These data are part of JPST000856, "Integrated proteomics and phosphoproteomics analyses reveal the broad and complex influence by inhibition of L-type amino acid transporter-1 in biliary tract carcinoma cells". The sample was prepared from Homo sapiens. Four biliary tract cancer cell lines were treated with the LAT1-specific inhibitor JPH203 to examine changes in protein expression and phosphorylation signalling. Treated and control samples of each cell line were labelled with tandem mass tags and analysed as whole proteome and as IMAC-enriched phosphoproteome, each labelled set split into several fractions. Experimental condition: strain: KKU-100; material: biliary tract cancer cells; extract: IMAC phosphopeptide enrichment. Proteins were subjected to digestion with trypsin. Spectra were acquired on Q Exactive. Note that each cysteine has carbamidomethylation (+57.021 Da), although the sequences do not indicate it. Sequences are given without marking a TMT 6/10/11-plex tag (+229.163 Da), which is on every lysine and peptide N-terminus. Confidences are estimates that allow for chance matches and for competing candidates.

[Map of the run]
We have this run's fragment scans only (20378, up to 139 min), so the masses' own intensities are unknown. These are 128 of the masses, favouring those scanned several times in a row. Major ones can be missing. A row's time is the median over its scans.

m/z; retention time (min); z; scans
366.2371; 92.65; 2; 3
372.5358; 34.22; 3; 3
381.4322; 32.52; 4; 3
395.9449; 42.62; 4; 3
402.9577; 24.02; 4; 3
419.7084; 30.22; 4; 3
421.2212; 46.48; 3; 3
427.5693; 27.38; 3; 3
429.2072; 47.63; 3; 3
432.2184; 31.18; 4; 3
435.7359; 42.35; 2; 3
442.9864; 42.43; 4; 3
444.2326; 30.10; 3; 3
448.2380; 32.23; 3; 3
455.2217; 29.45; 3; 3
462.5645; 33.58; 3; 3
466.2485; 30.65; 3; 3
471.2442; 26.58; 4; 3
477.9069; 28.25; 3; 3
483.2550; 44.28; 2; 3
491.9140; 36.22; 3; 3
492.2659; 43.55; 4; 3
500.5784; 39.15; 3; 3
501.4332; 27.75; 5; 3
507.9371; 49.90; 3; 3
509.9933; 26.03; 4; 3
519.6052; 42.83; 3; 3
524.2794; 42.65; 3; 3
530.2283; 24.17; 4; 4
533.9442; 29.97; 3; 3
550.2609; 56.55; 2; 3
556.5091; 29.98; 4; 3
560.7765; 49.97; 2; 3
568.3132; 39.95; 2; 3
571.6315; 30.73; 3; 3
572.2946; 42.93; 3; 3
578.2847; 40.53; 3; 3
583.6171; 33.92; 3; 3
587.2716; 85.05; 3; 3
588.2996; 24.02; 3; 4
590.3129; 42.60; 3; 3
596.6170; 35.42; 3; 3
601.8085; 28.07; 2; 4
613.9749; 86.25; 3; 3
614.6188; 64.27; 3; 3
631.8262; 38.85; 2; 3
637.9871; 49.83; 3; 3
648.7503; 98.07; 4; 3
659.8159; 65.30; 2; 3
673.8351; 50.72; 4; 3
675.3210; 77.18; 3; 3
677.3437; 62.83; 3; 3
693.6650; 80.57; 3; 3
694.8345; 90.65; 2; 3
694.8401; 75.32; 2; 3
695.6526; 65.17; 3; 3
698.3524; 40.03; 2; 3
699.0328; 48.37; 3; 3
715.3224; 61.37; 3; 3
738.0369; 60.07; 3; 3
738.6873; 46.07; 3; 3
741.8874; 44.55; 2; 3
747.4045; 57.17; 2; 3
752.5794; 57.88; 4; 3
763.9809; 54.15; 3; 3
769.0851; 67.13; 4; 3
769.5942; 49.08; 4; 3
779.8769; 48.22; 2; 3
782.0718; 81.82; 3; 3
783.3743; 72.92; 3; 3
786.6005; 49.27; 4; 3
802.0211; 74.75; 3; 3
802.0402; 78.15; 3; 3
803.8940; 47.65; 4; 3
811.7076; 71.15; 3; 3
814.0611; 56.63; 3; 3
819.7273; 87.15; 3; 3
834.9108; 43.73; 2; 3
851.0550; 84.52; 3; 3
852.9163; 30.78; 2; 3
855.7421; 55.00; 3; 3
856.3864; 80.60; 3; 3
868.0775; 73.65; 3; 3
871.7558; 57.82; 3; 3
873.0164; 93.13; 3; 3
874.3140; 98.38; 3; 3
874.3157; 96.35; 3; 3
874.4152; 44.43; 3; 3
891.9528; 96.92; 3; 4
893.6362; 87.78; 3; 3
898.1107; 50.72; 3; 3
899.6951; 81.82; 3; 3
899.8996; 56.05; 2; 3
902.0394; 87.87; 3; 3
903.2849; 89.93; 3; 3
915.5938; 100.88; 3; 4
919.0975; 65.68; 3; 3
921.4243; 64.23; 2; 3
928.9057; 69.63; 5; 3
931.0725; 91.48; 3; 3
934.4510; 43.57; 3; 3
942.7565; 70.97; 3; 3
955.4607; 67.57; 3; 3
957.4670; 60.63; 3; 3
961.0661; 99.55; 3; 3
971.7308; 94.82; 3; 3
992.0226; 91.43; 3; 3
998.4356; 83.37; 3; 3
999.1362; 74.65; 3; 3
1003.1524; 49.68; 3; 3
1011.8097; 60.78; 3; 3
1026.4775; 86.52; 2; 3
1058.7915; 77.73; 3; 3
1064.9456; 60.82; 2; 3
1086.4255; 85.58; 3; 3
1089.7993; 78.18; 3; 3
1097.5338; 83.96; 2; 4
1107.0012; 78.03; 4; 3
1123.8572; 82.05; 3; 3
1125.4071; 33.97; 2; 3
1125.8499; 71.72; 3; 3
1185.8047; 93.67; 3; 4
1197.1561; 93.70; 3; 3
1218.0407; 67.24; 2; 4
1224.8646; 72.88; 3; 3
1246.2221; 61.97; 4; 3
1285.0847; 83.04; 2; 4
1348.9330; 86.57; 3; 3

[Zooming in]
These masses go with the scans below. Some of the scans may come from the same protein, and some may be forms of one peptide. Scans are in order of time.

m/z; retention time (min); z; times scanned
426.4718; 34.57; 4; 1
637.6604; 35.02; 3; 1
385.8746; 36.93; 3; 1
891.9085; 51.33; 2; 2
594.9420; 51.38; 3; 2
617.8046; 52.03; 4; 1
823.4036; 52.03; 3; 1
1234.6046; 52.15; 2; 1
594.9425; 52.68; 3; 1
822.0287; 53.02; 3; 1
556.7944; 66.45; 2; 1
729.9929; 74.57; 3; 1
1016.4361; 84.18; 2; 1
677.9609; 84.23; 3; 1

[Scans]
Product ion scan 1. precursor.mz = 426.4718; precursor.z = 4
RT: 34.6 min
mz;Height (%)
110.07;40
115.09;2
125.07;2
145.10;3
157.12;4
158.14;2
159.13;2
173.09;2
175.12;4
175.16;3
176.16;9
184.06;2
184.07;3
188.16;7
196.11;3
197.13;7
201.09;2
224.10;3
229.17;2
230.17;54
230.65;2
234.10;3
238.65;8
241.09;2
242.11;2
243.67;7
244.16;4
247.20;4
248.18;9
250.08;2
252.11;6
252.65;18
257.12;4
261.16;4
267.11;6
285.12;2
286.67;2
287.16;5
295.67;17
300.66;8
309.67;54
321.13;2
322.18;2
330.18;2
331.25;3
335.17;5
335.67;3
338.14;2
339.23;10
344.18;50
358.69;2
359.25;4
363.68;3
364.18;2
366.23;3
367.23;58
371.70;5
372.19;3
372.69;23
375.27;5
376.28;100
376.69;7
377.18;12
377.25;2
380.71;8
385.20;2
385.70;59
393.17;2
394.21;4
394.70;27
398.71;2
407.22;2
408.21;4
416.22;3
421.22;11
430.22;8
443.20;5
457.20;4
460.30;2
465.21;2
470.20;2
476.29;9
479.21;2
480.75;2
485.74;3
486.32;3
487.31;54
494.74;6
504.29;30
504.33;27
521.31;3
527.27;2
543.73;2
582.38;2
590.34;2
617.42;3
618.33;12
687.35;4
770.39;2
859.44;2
Fragment ions:
m/z 376.28: y(1)
m/z 504.33: y(2)
m/z 617.42: y(3)
m/z 367.23: b(1)
m/z 504.29: b(2)
m/z 252.65: b(2)²⁺
m/z 618.33: b(3)
m/z 309.67: b(3)²⁺
m/z 393.17: b(4)²⁺
m/z 479.21: b(6)²⁺
m/z 543.73: b(7)²⁺
m/z 443.20: b(9)³⁺
m/z 359.25: y(1)-NH3
m/z 486.32: y(2)-H2O
m/z 487.31: y(2)-NH3
m/z 244.16: y(2)-NH3²⁺
m/z 300.66: b(3)-H2O²⁺
m/z 687.35: b(4)-H3PO4
m/z 344.18: b(4)-H3PO4²⁺
m/z 394.70: b(5)-H3PO4²⁺
m/z 859.44: b(6)-H3PO4
m/z 430.22: b(6)-H3PO4²⁺
m/z 470.20: b(6)-H2O²⁺
m/z 494.74: b(7)-H3PO4²⁺
m/z 339.23: a(1)
m/z 476.29: a(2)
m/z 590.34: a(3)
m/z 145.10: internal TA-CO
m/z 173.09: internal TA
m/z 201.09: internal AE
m/z 252.11: internal HN
m/z 110.07: immonium H
m/z 230.17: intact tag
Best candidate: HHNS(ph)TAELQK
Posterior probability: 0.98

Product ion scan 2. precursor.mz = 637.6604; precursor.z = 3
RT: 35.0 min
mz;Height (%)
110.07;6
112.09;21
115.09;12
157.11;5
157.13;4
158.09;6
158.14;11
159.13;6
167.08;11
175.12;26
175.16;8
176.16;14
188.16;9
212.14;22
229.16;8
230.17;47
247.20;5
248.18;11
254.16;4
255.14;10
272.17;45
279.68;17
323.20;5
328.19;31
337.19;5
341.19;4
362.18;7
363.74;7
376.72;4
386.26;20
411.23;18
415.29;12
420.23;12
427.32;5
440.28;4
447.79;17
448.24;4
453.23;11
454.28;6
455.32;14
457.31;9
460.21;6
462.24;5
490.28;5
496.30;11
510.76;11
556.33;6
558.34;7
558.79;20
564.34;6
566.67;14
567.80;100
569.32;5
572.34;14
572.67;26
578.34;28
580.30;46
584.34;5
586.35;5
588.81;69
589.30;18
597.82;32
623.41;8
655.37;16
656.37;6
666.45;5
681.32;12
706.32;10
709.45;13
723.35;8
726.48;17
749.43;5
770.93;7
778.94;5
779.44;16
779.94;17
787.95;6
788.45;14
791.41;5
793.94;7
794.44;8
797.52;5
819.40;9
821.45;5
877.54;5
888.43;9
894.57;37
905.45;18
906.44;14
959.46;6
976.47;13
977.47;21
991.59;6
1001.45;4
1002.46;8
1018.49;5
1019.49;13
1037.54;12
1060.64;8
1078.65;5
Fragment ions:
m/z 175.12: y(1)
m/z 457.31: b(2)
m/z 229.16: b(2)²⁺
m/z 586.35: b(3)
m/z 819.40: b(12)²⁺
m/z 157.11: y(1)-H2O
m/z 158.09: y(1)-NH3
m/z 440.28: b(2)-NH3
m/z 569.32: b(3)-NH3
m/z 655.37: b(4)-H3PO4
m/z 328.19: b(4)-H3PO4²⁺
m/z 112.09: immonium R-NH3
m/z 230.17: intact tag
Best candidate: ARES(ph)ENTIAAREVR
Posterior probability: 0.65
Not ruled out: ARESENT(ph)IAAREVR (prob. 0.25)
Too few site-determining ions to place the modification firmly.

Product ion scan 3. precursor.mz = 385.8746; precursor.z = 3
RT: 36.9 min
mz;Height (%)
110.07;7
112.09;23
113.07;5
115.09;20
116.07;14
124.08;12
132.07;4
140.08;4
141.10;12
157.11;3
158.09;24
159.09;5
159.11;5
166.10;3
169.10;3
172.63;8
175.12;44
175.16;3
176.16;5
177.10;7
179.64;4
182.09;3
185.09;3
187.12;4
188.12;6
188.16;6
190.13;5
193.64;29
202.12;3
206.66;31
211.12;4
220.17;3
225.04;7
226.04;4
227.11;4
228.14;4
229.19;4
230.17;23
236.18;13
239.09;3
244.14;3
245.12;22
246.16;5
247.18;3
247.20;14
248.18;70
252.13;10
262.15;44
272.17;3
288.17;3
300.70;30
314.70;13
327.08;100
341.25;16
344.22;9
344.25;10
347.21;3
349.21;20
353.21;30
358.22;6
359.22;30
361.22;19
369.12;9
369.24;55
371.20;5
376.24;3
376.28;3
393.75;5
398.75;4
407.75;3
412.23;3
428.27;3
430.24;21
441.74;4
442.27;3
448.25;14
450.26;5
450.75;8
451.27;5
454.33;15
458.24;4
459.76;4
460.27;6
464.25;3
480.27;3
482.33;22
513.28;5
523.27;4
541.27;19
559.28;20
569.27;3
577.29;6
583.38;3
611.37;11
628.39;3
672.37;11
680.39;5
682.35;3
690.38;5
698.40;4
Fragment ions:
m/z 175.12: y(1)
m/z 262.15: y(2)
m/z 361.22: y(3)
m/z 193.64: b(1)²⁺
m/z 628.39: b(3)
m/z 314.70: b(3)²⁺
m/z 157.11: y(1)-H2O
m/z 158.09: y(1)-NH3
m/z 244.14: y(2)-H2O
m/z 245.12: y(2)-NH3
m/z 430.24: y(4)-H3PO4
m/z 559.28: y(5)-H3PO4
m/z 672.37: y(6)-H3PO4
m/z 482.33: b(2)-NH3
m/z 611.37: b(3)-NH3
m/z 349.21: b(4)-H3PO4²⁺
m/z 398.75: b(5)-H3PO4²⁺
m/z 442.27: b(6)-H3PO4²⁺
m/z 353.21: parent-H3PO4³⁺
m/z 112.09: immonium R-NH3
m/z 230.17: intact tag
Best candidate: RLES(ph)VSR
Posterior probability: 0.99

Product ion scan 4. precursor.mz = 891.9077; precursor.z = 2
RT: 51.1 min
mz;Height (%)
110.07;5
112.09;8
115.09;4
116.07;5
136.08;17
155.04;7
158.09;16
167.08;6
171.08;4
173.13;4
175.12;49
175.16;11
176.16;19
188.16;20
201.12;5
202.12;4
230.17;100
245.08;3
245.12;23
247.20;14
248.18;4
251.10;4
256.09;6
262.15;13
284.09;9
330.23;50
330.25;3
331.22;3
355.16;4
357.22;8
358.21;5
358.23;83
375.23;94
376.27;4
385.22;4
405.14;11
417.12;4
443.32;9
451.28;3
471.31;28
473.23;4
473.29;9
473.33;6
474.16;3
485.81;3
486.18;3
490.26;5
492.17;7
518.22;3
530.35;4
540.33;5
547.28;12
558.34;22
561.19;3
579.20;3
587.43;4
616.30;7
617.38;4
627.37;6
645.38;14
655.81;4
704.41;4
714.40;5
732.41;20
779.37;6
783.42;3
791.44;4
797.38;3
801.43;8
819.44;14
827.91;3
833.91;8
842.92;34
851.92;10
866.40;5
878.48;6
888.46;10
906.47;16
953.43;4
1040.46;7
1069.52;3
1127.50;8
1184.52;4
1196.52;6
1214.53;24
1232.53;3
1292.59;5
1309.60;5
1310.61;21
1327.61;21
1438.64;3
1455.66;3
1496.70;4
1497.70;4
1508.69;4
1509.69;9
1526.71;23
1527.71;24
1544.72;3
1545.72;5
Fragment ions:
m/z 175.12: y(1)
m/z 262.15: y(2)
m/z 375.23: y(3)
m/z 490.26: y(4)
m/z 547.28: y(5)
m/z 358.23: b(1)
m/z 471.31: b(2)
m/z 558.34: b(3)
m/z 645.38: b(4)
m/z 732.41: b(5)
m/z 819.44: b(6)
m/z 906.47: b(7)
m/z 158.09: y(1)-NH3
m/z 245.12: y(2)-NH3
m/z 357.22: y(3)-H2O
m/z 358.21: y(3)-NH3
m/z 473.23: y(4)-NH3
m/z 616.30: y(6)-H3PO4
m/z 779.37: y(7)-H3PO4
m/z 866.40: y(8)-H3PO4
m/z 953.43: y(9)-H3PO4
m/z 1040.46: y(10)-H3PO4
m/z 1127.50: y(11)-H3PO4
m/z 1214.53: y(12)-H3PO4
m/z 1327.61: y(13)-H3PO4
m/z 540.33: b(3)-H2O
m/z 627.37: b(4)-H2O
m/z 714.40: b(5)-H2O
m/z 801.43: b(6)-H2O
m/z 888.46: b(7)-H2O
m/z 1310.61: b(11)-H3PO4
m/z 330.23: a(1)
m/z 443.32: a(2)
m/z 530.35: a(3)
m/z 617.38: a(4)
m/z 704.41: a(5)
m/z 791.44: a(6)
m/z 878.48: a(7)
m/z 842.92: parent-H3PO4²⁺
m/z 173.13: internal LS-CO
m/z 201.12: internal LS
m/z 251.10: internal SY
m/z 112.09: immonium R-NH3
m/z 136.08: immonium Y
m/z 230.17: intact tag
Best candidate: QLSSSSSYS(ph)GDISR
Posterior probability: 0.99

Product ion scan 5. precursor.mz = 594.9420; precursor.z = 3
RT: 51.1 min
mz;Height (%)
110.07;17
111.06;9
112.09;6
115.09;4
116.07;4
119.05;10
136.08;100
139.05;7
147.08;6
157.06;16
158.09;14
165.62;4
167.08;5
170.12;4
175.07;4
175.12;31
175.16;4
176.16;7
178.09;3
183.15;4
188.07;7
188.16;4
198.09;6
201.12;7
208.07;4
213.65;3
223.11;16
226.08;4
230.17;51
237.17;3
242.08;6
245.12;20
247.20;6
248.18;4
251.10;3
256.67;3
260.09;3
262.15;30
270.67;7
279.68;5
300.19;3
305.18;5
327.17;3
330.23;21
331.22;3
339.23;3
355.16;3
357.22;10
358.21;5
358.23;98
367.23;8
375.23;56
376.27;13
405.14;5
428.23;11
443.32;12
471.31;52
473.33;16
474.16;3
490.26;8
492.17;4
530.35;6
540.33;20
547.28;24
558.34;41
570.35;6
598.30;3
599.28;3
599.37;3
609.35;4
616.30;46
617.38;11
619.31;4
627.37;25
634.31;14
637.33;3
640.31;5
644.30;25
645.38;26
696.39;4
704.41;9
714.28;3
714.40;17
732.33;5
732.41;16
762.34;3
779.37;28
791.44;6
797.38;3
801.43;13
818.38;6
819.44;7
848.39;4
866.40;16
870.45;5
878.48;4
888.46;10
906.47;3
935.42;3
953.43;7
The same neutral mass as scan 4, at another charge and at about the same time. Shared peaks include that scan's b(5), b(6), b(7), y(1), y(2), y(3), y(4) and y(5).
Fragment ions:
m/z 175.12: y(1)
m/z 262.15: y(2)
m/z 375.23: y(3)
m/z 490.26: y(4)
m/z 547.28: y(5)
m/z 714.28: y(6)
m/z 358.23: b(1)
m/z 471.31: b(2)
m/z 558.34: b(3)
m/z 645.38: b(4)
m/z 732.41: b(5)
m/z 819.44: b(6)
m/z 906.47: b(7)
m/z 158.09: y(1)-NH3
m/z 245.12: y(2)-NH3
m/z 357.22: y(3)-H2O
m/z 358.21: y(3)-NH3
m/z 616.30: y(6)-H3PO4
m/z 779.37: y(7)-H3PO4
m/z 866.40: y(8)-H3PO4
m/z 953.43: y(9)-H3PO4
m/z 540.33: b(3)-H2O
m/z 627.37: b(4)-H2O
m/z 714.40: b(5)-H2O
m/z 801.43: b(6)-H2O
m/z 888.46: b(7)-H2O
m/z 330.23: a(1)
m/z 443.32: a(2)
m/z 530.35: a(3)
m/z 617.38: a(4)
m/z 704.41: a(5)
m/z 791.44: a(6)
m/z 878.48: a(7)
m/z 147.08: internal SS-CO
m/z 157.06: internal SS-H2O
m/z 175.07: internal SS
m/z 201.12: internal LS
m/z 223.11: internal SY-CO
m/z 251.10: internal SY
m/z 112.09: immonium R-NH3
m/z 136.08: immonium Y
m/z 230.17: intact tag
Best candidate: QLSSSSSYS(ph)GDISR
Posterior probability: 0.98

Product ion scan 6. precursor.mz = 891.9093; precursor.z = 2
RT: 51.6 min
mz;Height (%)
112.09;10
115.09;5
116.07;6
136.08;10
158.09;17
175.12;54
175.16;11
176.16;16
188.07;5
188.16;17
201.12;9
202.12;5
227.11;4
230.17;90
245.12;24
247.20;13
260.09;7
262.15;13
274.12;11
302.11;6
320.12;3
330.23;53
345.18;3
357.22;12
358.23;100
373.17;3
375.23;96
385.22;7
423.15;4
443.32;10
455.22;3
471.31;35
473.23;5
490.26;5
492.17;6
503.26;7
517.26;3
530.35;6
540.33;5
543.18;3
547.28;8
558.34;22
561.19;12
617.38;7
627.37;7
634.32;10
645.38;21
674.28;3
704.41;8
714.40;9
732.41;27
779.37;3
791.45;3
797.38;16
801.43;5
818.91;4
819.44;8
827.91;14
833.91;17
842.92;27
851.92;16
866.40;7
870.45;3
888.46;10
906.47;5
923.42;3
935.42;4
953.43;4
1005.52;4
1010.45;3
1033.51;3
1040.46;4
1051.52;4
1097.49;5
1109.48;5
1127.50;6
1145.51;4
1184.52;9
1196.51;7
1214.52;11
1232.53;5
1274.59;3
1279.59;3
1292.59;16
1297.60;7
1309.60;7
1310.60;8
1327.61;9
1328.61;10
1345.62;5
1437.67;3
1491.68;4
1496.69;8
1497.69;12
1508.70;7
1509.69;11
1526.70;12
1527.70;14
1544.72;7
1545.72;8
The same neutral mass as scan 5, at another charge and at about the same time. A modification may sit on another residue here, which would move the fragments between the two sites. The peaks in common include scan 5's b(4), b(5), b(6), y(1), y(2), y(3), y(4) and y(5).
Fragment ions:
m/z 175.12: y(1)
m/z 262.15: y(2)
m/z 375.23: y(3)
m/z 490.26: y(4)
m/z 547.28: y(5)
m/z 634.32: y(6)
m/z 797.38: y(7)
m/z 358.23: b(1)
m/z 471.31: b(2)
m/z 558.34: b(3)
m/z 645.38: b(4)
m/z 732.41: b(5)
m/z 819.44: b(6)
m/z 158.09: y(1)-NH3
m/z 245.12: y(2)-NH3
m/z 357.22: y(3)-H2O
m/z 473.23: y(4)-NH3
m/z 779.37: y(7)-H2O
m/z 866.40: y(8)-H3PO4
m/z 953.43: y(9)-H3PO4
m/z 1040.46: y(10)-H3PO4
m/z 1127.50: y(11)-H3PO4
m/z 1214.52: y(12)-H3PO4
m/z 1327.61: y(13)-H3PO4
m/z 540.33: b(3)-H2O
m/z 627.37: b(4)-H2O
m/z 714.40: b(5)-H2O
m/z 801.43: b(6)-H2O
m/z 888.46: b(7)-H3PO4
m/z 1051.52: b(8)-H3PO4
m/z 1310.60: b(11)-H3PO4
m/z 330.23: a(1)
m/z 443.32: a(2)
m/z 530.35: a(3)
m/z 617.38: a(4)
m/z 704.41: a(5)
m/z 791.45: a(6)
m/z 842.92: parent-H3PO4²⁺
m/z 201.12: internal LS
m/z 260.09: internal SGD
m/z 373.17: internal SGDI
m/z 423.15: internal YSGD
m/z 112.09: immonium R-NH3
m/z 136.08: immonium Y
m/z 230.17: intact tag
m/z 1328.61: y(13)-H3PO4+i
Best candidate: QLSSSSS(ph)YSGDISR
Posterior probability: 0.98

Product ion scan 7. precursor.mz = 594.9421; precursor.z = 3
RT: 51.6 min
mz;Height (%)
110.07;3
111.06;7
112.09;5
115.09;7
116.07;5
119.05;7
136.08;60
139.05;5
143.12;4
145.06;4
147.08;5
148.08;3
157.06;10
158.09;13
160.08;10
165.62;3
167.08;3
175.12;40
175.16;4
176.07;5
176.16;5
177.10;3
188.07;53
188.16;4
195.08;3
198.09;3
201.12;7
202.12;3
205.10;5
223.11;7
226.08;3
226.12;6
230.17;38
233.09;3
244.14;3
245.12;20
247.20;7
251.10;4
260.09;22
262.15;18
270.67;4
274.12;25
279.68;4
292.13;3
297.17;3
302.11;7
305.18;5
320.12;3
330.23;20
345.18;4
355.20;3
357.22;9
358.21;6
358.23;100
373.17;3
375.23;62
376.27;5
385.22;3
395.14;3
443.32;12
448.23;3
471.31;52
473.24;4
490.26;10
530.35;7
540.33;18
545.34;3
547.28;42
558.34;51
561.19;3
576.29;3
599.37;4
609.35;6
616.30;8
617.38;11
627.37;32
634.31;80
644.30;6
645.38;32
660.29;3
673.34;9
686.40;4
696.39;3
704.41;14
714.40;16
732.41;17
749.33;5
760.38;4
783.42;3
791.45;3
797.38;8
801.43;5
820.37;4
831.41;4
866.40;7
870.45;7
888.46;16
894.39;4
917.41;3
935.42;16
Same precursor as scan 5. A modification may sit on another residue here, which would move the fragments between the two sites. Shared peaks include that scan's b(3), b(4), b(5), y(1), y(2), y(3), y(4) and y(5).
Fragment ions:
m/z 175.12: y(1)
m/z 262.15: y(2)
m/z 375.23: y(3)
m/z 490.26: y(4)
m/z 547.28: y(5)
m/z 634.31: y(6)
m/z 797.38: y(7)
m/z 358.23: b(1)
m/z 471.31: b(2)
m/z 558.34: b(3)
m/z 645.38: b(4)
m/z 732.41: b(5)
m/z 158.09: y(1)-NH3
m/z 244.14: y(2)-H2O
m/z 245.12: y(2)-NH3
m/z 357.22: y(3)-H2O
m/z 358.21: y(3)-NH3
m/z 473.24: y(4)-NH3
m/z 616.30: y(6)-H2O
m/z 866.40: y(8)-H3PO4
m/z 540.33: b(3)-H2O
m/z 627.37: b(4)-H2O
m/z 714.40: b(5)-H2O
m/z 801.43: b(6)-H2O
m/z 888.46: b(7)-H3PO4
m/z 330.23: a(1)
m/z 443.32: a(2)
m/z 530.35: a(3)
m/z 617.38: a(4)
m/z 704.41: a(5)
m/z 145.06: internal SG
m/z 201.12: internal LS
m/z 223.11: internal YS-CO
m/z 233.09: internal YS-H2O
m/z 251.10: internal YS
m/z 260.09: internal SGD
m/z 373.17: internal SGDI
m/z 112.09: immonium R-NH3
m/z 136.08: immonium Y
m/z 230.17: intact tag
Best candidate: QLSSSSS(ph)YSGDISR
Posterior probability: 0.75
Not ruled out: QLSSSS(ph)SYSGDISR (prob. 0.20)
Too few site-determining ions to place the modification firmly.

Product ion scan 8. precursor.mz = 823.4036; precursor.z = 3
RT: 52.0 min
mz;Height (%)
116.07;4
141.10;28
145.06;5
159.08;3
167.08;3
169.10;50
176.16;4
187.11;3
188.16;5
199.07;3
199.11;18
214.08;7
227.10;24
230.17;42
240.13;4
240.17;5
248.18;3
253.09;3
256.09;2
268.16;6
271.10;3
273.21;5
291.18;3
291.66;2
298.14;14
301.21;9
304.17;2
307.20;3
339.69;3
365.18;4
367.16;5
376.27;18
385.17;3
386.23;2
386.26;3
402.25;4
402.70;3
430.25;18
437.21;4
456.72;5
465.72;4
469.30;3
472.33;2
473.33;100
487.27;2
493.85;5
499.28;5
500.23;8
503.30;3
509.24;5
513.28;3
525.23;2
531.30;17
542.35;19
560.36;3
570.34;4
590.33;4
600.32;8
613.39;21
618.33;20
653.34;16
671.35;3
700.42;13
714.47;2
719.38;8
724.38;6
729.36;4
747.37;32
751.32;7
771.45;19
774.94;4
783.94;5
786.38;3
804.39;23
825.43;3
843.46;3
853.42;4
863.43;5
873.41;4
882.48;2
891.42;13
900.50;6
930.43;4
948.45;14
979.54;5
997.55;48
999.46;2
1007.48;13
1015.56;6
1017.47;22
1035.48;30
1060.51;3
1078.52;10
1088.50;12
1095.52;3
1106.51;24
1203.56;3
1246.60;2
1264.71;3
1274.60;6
Fragment ions:
m/z 376.27: y(1)
m/z 473.33: y(2)
m/z 1095.52: y(8)
m/z 301.21: b(1)
m/z 430.25: b(2)
m/z 531.30: b(3)
m/z 618.33: b(4)
m/z 747.37: b(5)
m/z 804.39: b(6)
m/z 891.42: b(7)
m/z 948.45: b(8)
m/z 1035.48: b(9)
m/z 1106.51: b(10)
m/z 1203.56: b(11)
m/z 1274.60: b(12)
m/z 542.35: y(3)-H3PO4
m/z 613.39: y(4)-H3PO4
m/z 307.20: y(4)-H3PO4²⁺
m/z 700.42: y(5)-H3PO4
m/z 771.45: y(6)-H3PO4
m/z 386.23: y(6)-H3PO4²⁺
m/z 900.50: y(7)-H3PO4
m/z 997.55: y(8)-H3PO4
m/z 499.28: y(8)-H3PO4²⁺
m/z 1264.71: y(11)-H3PO4
m/z 513.28: b(3)-H2O
m/z 600.32: b(4)-H2O
m/z 729.36: b(5)-H2O
m/z 786.38: b(6)-H2O
m/z 873.41: b(7)-H2O
m/z 930.43: b(8)-H2O
m/z 1017.47: b(9)-H2O
m/z 1088.50: b(10)-H2O
m/z 273.21: a(1)
m/z 402.25: a(2)
m/z 503.30: a(3)
m/z 590.33: a(4)
m/z 719.38: a(5)
m/z 863.43: a(7)
m/z 1007.48: a(9)
m/z 1078.52: a(10)
m/z 1246.60: a(12)
m/z 141.10: internal AP-CO
m/z 145.06: internal GS
m/z 159.08: internal SA
m/z 169.10: internal AP
m/z 199.11: internal PE-CO
m/z 227.10: internal PE
m/z 240.13: internal APA
m/z 268.16: internal PAV
m/z 298.14: internal PEA
m/z 385.17: internal PEAS
m/z 230.17: intact tag
Best candidate: AETSEGSGSAPAVPEASAS(ph)PK
Posterior probability: 0.95

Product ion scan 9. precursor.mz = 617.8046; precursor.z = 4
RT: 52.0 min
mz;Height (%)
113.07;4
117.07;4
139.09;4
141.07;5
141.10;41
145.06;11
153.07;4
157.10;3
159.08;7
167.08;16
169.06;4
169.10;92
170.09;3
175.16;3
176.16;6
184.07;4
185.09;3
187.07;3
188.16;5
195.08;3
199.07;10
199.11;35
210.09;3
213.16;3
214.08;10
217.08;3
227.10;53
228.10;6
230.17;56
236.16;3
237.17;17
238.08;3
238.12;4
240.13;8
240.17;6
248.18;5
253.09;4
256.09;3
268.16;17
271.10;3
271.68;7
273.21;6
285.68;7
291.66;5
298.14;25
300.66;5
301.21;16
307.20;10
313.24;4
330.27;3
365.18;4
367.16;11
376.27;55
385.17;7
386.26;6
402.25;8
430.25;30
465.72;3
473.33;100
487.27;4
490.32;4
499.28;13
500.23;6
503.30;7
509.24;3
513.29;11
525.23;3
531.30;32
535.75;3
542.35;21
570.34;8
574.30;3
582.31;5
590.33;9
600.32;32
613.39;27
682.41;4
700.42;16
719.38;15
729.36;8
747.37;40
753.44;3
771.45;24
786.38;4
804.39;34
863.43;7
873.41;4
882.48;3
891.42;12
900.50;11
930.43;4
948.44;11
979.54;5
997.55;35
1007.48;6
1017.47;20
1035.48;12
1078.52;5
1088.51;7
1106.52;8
The same neutral mass as scan 8, at another charge and at about the same time. The peaks in common include scan 8's b(5), b(6), b(7), b(8), b(9), b(10), y(1) and y(2).
Fragment ions:
m/z 376.27: y(1)
m/z 473.33: y(2)
m/z 237.17: y(2)²⁺
m/z 301.21: b(1)
m/z 430.25: b(2)
m/z 531.30: b(3)
m/z 747.37: b(5)
m/z 804.39: b(6)
m/z 891.42: b(7)
m/z 948.44: b(8)
m/z 1035.48: b(9)
m/z 1106.52: b(10)
m/z 542.35: y(3)-H3PO4
m/z 271.68: y(3)-H3PO4²⁺
m/z 613.39: y(4)-H3PO4
m/z 307.20: y(4)-H3PO4²⁺
m/z 700.42: y(5)-H3PO4
m/z 771.45: y(6)-H3PO4
m/z 900.50: y(7)-H3PO4
m/z 997.55: y(8)-H3PO4
m/z 499.28: y(8)-H3PO4²⁺
m/z 513.29: b(3)-H2O
m/z 600.32: b(4)-H2O
m/z 729.36: b(5)-H2O
m/z 786.38: b(6)-H2O
m/z 873.41: b(7)-H2O
m/z 930.43: b(8)-H2O
m/z 1017.47: b(9)-H2O
m/z 1088.51: b(10)-H2O
m/z 273.21: a(1)
m/z 402.25: a(2)
m/z 503.30: a(3)
m/z 719.38: a(5)
m/z 863.43: a(7)
m/z 1007.48: a(9)
m/z 1078.52: a(10)
m/z 117.07: internal GS-CO
m/z 141.07: internal SA-H2O
m/z 141.10: internal AP-CO
m/z 145.06: internal GS
m/z 159.08: internal SA
m/z 169.06: internal EG-H2O
m/z 169.10: internal AP
m/z 187.07: internal EG
m/z 199.07: internal SE-H2O
m/z 199.11: internal PE-CO
m/z 217.08: internal SE
m/z 227.10: internal PE
m/z 240.13: internal APA
m/z 268.16: internal PAV
m/z 298.14: internal PEA
m/z 385.17: internal PEAS
m/z 230.17: intact tag
Best candidate: AETSEGSGSAPAVPEASAS(ph)PK
Posterior probability: 0.99

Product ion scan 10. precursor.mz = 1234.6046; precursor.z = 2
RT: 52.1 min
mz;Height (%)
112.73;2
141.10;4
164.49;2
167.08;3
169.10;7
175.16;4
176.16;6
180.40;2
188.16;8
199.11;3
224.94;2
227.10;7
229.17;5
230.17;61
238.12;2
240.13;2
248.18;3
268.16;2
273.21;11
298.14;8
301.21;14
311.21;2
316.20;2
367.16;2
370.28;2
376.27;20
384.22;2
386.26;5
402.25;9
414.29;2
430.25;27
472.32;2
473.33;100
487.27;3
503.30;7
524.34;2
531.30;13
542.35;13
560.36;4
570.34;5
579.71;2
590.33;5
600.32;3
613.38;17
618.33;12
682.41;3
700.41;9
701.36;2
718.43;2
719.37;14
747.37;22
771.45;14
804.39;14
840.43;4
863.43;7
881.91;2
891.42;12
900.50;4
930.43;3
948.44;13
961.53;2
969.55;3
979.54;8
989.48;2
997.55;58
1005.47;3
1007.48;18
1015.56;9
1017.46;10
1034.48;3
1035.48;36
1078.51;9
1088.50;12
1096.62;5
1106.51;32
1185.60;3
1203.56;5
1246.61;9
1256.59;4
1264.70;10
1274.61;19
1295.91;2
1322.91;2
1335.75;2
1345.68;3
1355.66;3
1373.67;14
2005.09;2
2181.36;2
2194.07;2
The same neutral mass as scan 9, at another charge and at about the same time. Recurring here: scan 9's b(5), b(6), b(7), b(8), b(9), b(10), y(1) and y(2).
Fragment ions:
m/z 376.27: y(1)
m/z 473.33: y(2)
m/z 301.21: b(1)
m/z 430.25: b(2)
m/z 531.30: b(3)
m/z 618.33: b(4)
m/z 747.37: b(5)
m/z 804.39: b(6)
m/z 891.42: b(7)
m/z 948.44: b(8)
m/z 1035.48: b(9)
m/z 1106.51: b(10)
m/z 1203.56: b(11)
m/z 1274.61: b(12)
m/z 1373.67: b(13)
m/z 542.35: y(3)-H3PO4
m/z 613.38: y(4)-H3PO4
m/z 700.41: y(5)-H3PO4
m/z 771.45: y(6)-H3PO4
m/z 900.50: y(7)-H3PO4
m/z 997.55: y(8)-H3PO4
m/z 1096.62: y(9)-H3PO4
m/z 1264.70: y(11)-H3PO4
m/z 1335.75: y(12)-H3PO4
m/z 600.32: b(4)-H2O
m/z 930.43: b(8)-H2O
m/z 1017.46: b(9)-H2O
m/z 1088.50: b(10)-H2O
m/z 1256.59: b(12)-H2O
m/z 1355.66: b(13)-H2O
m/z 273.21: a(1)
m/z 402.25: a(2)
m/z 503.30: a(3)
m/z 590.33: a(4)
m/z 719.37: a(5)
m/z 863.43: a(7)
m/z 1007.48: a(9)
m/z 1078.51: a(10)
m/z 1246.61: a(12)
m/z 1345.68: a(13)
m/z 1185.60: parent-H3PO4²⁺
m/z 141.10: internal AP-CO
m/z 169.10: internal AP
m/z 199.11: internal PE-CO
m/z 227.10: internal PE
m/z 240.13: internal APA
m/z 268.16: internal PAV
m/z 298.14: internal PEA
m/z 230.17: intact tag
Best candidate: AETSEGSGSAPAVPEASAS(ph)PK
Posterior probability: 0.90
Not ruled out: AETSEGSGSAPAVPEAS(ph)ASPK (prob. 0.05)
Too few site-determining ions to place the modification firmly.

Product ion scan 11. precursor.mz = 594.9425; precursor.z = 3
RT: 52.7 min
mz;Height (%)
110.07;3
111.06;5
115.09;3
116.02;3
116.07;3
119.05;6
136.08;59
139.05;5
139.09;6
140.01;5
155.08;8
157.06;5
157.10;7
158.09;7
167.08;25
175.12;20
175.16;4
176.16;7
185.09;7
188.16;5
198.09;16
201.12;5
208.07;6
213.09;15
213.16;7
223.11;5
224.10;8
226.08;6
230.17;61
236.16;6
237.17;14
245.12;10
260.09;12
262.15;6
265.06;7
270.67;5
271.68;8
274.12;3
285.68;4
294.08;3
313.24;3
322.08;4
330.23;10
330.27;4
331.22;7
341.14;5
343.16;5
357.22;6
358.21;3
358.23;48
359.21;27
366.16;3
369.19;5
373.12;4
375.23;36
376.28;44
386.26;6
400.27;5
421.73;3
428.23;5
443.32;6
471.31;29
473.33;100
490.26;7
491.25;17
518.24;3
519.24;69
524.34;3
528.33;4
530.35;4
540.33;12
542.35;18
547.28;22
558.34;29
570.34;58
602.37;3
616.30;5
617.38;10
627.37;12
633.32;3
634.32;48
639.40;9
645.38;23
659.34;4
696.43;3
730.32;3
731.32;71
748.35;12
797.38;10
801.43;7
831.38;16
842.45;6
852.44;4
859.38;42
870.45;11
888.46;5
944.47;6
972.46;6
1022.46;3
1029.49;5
Fragment ions:
m/z 175.12: y(1)
m/z 262.15: y(2)
m/z 375.23: y(3)
m/z 490.26: y(4)
m/z 547.28: y(5)
m/z 634.32: y(6)
m/z 797.38: y(7)
m/z 358.23: b(1)
m/z 471.31: b(2)
m/z 558.34: b(3)
m/z 645.38: b(4)
m/z 158.09: y(1)-NH3
m/z 245.12: y(2)-NH3
m/z 357.22: y(3)-H2O
m/z 358.21: y(3)-NH3
m/z 616.30: y(6)-H2O
m/z 540.33: b(3)-H2O
m/z 627.37: b(4)-H2O
m/z 801.43: b(6)-H3PO4
m/z 888.46: b(7)-H3PO4
m/z 330.23: a(1)
m/z 443.32: a(2)
m/z 530.35: a(3)
m/z 617.38: a(4)
m/z 260.09: internal SGD
m/z 136.08: immonium Y
m/z 230.17: intact tag
Best candidate: QLSSS(ph)SSYSGDISR
Posterior probability: 0.45
Not ruled out: QLSSSS(ph)SYSGDISR (prob. 0.30); QLSSSSS(ph)YSGDISR (prob. 0.20)
Too few site-determining ions to place the modification firmly.

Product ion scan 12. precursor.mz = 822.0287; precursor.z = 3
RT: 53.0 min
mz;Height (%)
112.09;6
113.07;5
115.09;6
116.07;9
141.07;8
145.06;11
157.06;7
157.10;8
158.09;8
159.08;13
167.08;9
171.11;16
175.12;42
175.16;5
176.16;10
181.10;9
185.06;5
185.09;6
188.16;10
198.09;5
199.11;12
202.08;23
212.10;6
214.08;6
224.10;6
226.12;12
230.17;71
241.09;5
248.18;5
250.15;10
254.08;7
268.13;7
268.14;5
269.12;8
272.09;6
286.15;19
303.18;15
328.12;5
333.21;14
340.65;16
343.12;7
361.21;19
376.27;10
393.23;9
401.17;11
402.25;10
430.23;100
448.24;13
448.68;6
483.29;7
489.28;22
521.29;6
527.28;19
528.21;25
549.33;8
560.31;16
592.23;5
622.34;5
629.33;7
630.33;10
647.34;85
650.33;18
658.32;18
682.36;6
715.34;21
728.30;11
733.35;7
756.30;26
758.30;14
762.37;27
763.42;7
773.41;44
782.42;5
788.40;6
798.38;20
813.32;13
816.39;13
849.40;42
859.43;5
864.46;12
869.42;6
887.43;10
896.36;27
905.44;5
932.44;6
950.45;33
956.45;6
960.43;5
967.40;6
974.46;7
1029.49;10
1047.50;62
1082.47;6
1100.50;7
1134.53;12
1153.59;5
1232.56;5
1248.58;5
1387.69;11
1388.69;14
Fragment ions:
m/z 175.12: y(1)
m/z 303.18: y(2)
m/z 402.25: y(3)
m/z 489.28: y(4)
m/z 560.31: y(5)
m/z 647.34: y(6)
m/z 762.37: y(7)
m/z 849.40: y(8)
m/z 950.45: y(9)
m/z 1047.50: y(10)
m/z 1134.53: y(11)
m/z 1248.58: y(12)
m/z 361.21: b(1)
m/z 528.21: b(2)
m/z 756.30: b(4)
m/z 813.32: b(5)
m/z 158.09: y(1)-NH3
m/z 286.15: y(2)-NH3
m/z 629.33: y(6)-H2O
m/z 932.44: y(9)-H2O
m/z 1029.49: y(10)-H2O
m/z 430.23: b(2)-H3PO4
m/z 527.28: b(3)-H3PO4
m/z 658.32: b(4)-H3PO4
m/z 715.34: b(5)-H3PO4
m/z 816.39: b(6)-H3PO4
m/z 896.36: b(6)-H2O
m/z 887.43: b(7)-H3PO4
m/z 967.40: b(7)-H2O
m/z 974.46: b(8)-H3PO4
m/z 1232.56: b(11)-H3PO4
m/z 333.21: a(1)
m/z 728.30: a(4)
m/z 141.07: internal GT-H2O
m/z 145.06: internal SG
m/z 157.10: internal SP-CO
m/z 159.08: internal GT
m/z 167.08: internal SP-H2O
m/z 171.11: internal PT-CO
m/z 181.10: internal PT-H2O
m/z 185.09: internal SP
m/z 199.11: internal PT
m/z 202.08: internal SN
m/z 401.17: internal PTSD
m/z 112.09: immonium R-NH3
m/z 230.17: intact tag
Best candidate: MS(ph)PMGTASGSNSPTSDSASVQR
Posterior probability: 0.99

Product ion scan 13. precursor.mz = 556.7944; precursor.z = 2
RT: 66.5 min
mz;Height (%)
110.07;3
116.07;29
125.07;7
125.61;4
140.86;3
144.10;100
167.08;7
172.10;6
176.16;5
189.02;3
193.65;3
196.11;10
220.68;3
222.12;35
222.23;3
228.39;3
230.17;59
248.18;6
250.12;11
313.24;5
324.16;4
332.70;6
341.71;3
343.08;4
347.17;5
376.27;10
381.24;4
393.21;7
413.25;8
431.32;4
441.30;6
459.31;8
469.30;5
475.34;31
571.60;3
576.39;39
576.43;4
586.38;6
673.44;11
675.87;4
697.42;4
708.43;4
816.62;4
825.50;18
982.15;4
Fragment ions: nothing assigned
Best candidate: no peptide assigned

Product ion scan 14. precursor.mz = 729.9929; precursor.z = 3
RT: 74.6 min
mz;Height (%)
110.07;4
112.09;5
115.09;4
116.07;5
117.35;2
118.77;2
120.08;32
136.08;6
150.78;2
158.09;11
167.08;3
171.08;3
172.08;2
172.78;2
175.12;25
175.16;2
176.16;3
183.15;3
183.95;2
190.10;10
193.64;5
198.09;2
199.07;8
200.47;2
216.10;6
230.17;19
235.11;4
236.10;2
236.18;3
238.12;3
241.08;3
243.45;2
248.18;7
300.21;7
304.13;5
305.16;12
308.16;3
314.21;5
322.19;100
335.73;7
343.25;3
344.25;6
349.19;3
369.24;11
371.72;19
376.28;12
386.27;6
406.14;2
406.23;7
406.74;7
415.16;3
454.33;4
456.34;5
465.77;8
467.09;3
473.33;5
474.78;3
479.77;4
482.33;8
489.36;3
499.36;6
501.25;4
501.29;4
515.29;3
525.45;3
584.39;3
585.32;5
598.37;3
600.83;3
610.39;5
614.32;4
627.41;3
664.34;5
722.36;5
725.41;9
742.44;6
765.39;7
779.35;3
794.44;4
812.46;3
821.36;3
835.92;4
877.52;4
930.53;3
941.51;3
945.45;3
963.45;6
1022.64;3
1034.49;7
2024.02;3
Fragment ions:
m/z 175.12: y(1)
m/z 322.19: y(2)
m/z 664.34: y(5)
m/z 765.39: y(6)
m/z 386.27: b(1)
m/z 193.64: b(1)²⁺
m/z 499.36: b(2)
m/z 627.41: b(3)
m/z 314.21: b(3)²⁺
m/z 742.44: b(4)
m/z 371.72: b(4)²⁺
m/z 158.09: y(1)-NH3
m/z 305.16: y(2)-NH3
m/z 963.45: y(8)-H3PO4
m/z 1034.49: y(9)-H3PO4
m/z 482.33: b(2)-NH3
m/z 610.39: b(3)-NH3
m/z 725.41: b(4)-NH3
m/z 406.23: b(5)-H3PO4²⁺
m/z 479.77: b(6)-H3PO4²⁺
m/z 515.29: b(7)-H3PO4²⁺
m/z 198.09: internal TN-H2O
m/z 216.10: internal TN
m/z 112.09: immonium R-NH3
m/z 120.08: immonium F
m/z 230.17: intact tag
Best candidate: RLQDS(ph)FAS(ph)ETNLDFR
Posterior probability: 0.90
Not ruled out: RLQDS(ph)FASET(ph)NLDFR (prob. 0.05)
Too few site-determining ions to place the modification firmly.

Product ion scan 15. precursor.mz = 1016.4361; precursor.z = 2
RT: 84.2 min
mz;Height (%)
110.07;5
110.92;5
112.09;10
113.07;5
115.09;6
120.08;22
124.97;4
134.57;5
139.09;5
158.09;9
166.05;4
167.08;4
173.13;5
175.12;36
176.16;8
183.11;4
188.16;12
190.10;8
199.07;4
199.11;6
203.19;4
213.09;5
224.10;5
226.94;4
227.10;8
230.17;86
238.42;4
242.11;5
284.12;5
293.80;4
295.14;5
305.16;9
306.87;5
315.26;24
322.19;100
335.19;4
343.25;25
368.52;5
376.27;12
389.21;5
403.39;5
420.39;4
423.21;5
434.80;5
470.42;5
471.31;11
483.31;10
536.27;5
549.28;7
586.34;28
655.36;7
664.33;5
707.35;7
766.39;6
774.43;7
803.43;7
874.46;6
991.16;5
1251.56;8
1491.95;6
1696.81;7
Relative to scan 14, this peptide measures about 156.10 Da lighter. Recurring here: scan 14's y(1) and y(2). Shifted by that mass: scan 14's b(2) to 343.25 (b(1) here), b(3) to 471.31 (b(2) here), b(4) to 586.34 (b(3) here).
Fragment ions:
m/z 175.12: y(1)
m/z 322.19: y(2)
m/z 343.25: b(1)
m/z 471.31: b(2)
m/z 586.34: b(3)
m/z 158.09: y(1)-NH3
m/z 305.16: y(2)-NH3
m/z 655.36: b(4)-H3PO4
m/z 315.26: a(1)
m/z 112.09: immonium R-NH3
m/z 120.08: immonium F
m/z 230.17: intact tag
Best candidate: LQDS(ph)FAS(ph)ETNLDFR
Posterior probability: 0.60
Not ruled out: LQDS(ph)FASET(ph)NLDFR (prob. 0.30); LQDSFAS(ph)ET(ph)NLDFR (prob. 0.10)
Too few site-determining ions to place the modification firmly.

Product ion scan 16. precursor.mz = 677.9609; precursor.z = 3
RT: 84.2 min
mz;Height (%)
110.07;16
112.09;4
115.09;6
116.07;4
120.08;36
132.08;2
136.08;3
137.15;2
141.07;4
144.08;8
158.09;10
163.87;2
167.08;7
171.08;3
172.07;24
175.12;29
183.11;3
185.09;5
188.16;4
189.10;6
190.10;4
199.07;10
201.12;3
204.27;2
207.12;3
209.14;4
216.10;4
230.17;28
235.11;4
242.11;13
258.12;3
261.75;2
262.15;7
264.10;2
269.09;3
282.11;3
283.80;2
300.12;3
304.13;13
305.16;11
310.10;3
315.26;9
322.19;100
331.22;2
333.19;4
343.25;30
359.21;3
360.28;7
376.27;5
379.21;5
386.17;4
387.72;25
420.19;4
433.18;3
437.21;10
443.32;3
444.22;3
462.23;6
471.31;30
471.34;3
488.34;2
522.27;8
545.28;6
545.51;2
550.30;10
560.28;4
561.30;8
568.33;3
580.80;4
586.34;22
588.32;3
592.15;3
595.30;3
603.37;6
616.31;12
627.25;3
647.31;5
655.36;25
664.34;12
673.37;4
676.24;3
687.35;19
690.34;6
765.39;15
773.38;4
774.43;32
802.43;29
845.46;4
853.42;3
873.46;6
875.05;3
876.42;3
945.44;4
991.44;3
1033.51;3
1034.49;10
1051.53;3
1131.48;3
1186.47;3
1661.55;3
Compared with scan 14, the neutral mass is about 156.10 Da lighter. Recurring here: that scan's y(1), y(2), y(5) and y(6). Shifted by that mass: that scan's b(2) to 343.25 (b(1) here), b(3) to 471.31 (b(2) here), b(4) to 586.34 (b(3) here).
Fragment ions:
m/z 175.12: y(1)
m/z 322.19: y(2)
m/z 437.21: y(3)
m/z 550.30: y(4)
m/z 664.34: y(5)
m/z 765.39: y(6)
m/z 343.25: b(1)
m/z 471.31: b(2)
m/z 586.34: b(3)
m/z 158.09: y(1)-NH3
m/z 305.16: y(2)-NH3
m/z 420.19: y(3)-NH3
m/z 647.31: y(5)-NH3
m/z 876.42: y(7)-H2O
m/z 1034.49: y(9)-H3PO4
m/z 568.33: b(3)-H2O
m/z 655.36: b(4)-H3PO4
m/z 802.43: b(5)-H3PO4
m/z 873.46: b(6)-H3PO4
m/z 315.26: a(1)
m/z 443.32: a(2)
m/z 216.10: internal TN
m/z 112.09: immonium R-NH3
m/z 120.08: immonium F
m/z 230.17: intact tag
Best candidate: LQDS(ph)FAS(ph)ETNLDFR
Posterior probability: 0.95

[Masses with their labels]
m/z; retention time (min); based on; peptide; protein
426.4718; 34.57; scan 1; HHNS(ph)TAELQK; ABCC1
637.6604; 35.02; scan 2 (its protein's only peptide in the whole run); ARES(ph)ENTIAAREVR (site uncertain); CCDC180 (rests on one peptide)
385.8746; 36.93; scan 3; RLES(ph)VSR; ABCC1 (or a close relative)
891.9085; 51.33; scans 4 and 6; QLSSSSSYS(ph)GDISR; ABCC1
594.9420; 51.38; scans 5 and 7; QLSSSSSYS(ph)GDISR; ABCC1
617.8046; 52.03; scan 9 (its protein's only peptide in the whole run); AETSEGSGSAPAVPEASAS(ph)PK; MECP2 (rests on one peptide)
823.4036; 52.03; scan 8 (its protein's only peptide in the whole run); AETSEGSGSAPAVPEASAS(ph)PK; MECP2 (rests on one peptide)
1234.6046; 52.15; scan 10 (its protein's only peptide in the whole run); AETSEGSGSAPAVPEASAS(ph)PK (site uncertain); MECP2 (rests on one peptide)
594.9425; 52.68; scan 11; QLSSS(ph)SSYSGDISR (site uncertain); ABCC1
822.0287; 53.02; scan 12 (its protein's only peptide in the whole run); MS(ph)PMGTASGSNSPTSDSASVQR; ZFAND5 (rests on one peptide)
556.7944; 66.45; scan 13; no label; -
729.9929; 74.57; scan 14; RLQDS(ph)FAS(ph)ETNLDFR (site uncertain); NUP205
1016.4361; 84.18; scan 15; LQDS(ph)FAS(ph)ETNLDFR (site uncertain); NUP205
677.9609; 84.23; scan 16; LQDS(ph)FAS(ph)ETNLDFR; NUP205

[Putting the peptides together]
- Scans 1, 3, 4, 5, 6, 7 and 11: 3 peptides of Multidrug resistance-associated protein 1 (ABCC1, P33527). These scans cover residues 913-936 and 1142-1148 of its 1531 residues. 1 of the peptides could also come from a close relative.
- Scans 14, 15 and 16: 2 peptides of Nuclear pore complex protein Nup205 (NUP205, Q92621). These scans cover residues 1935-1949 of its 2012 residues.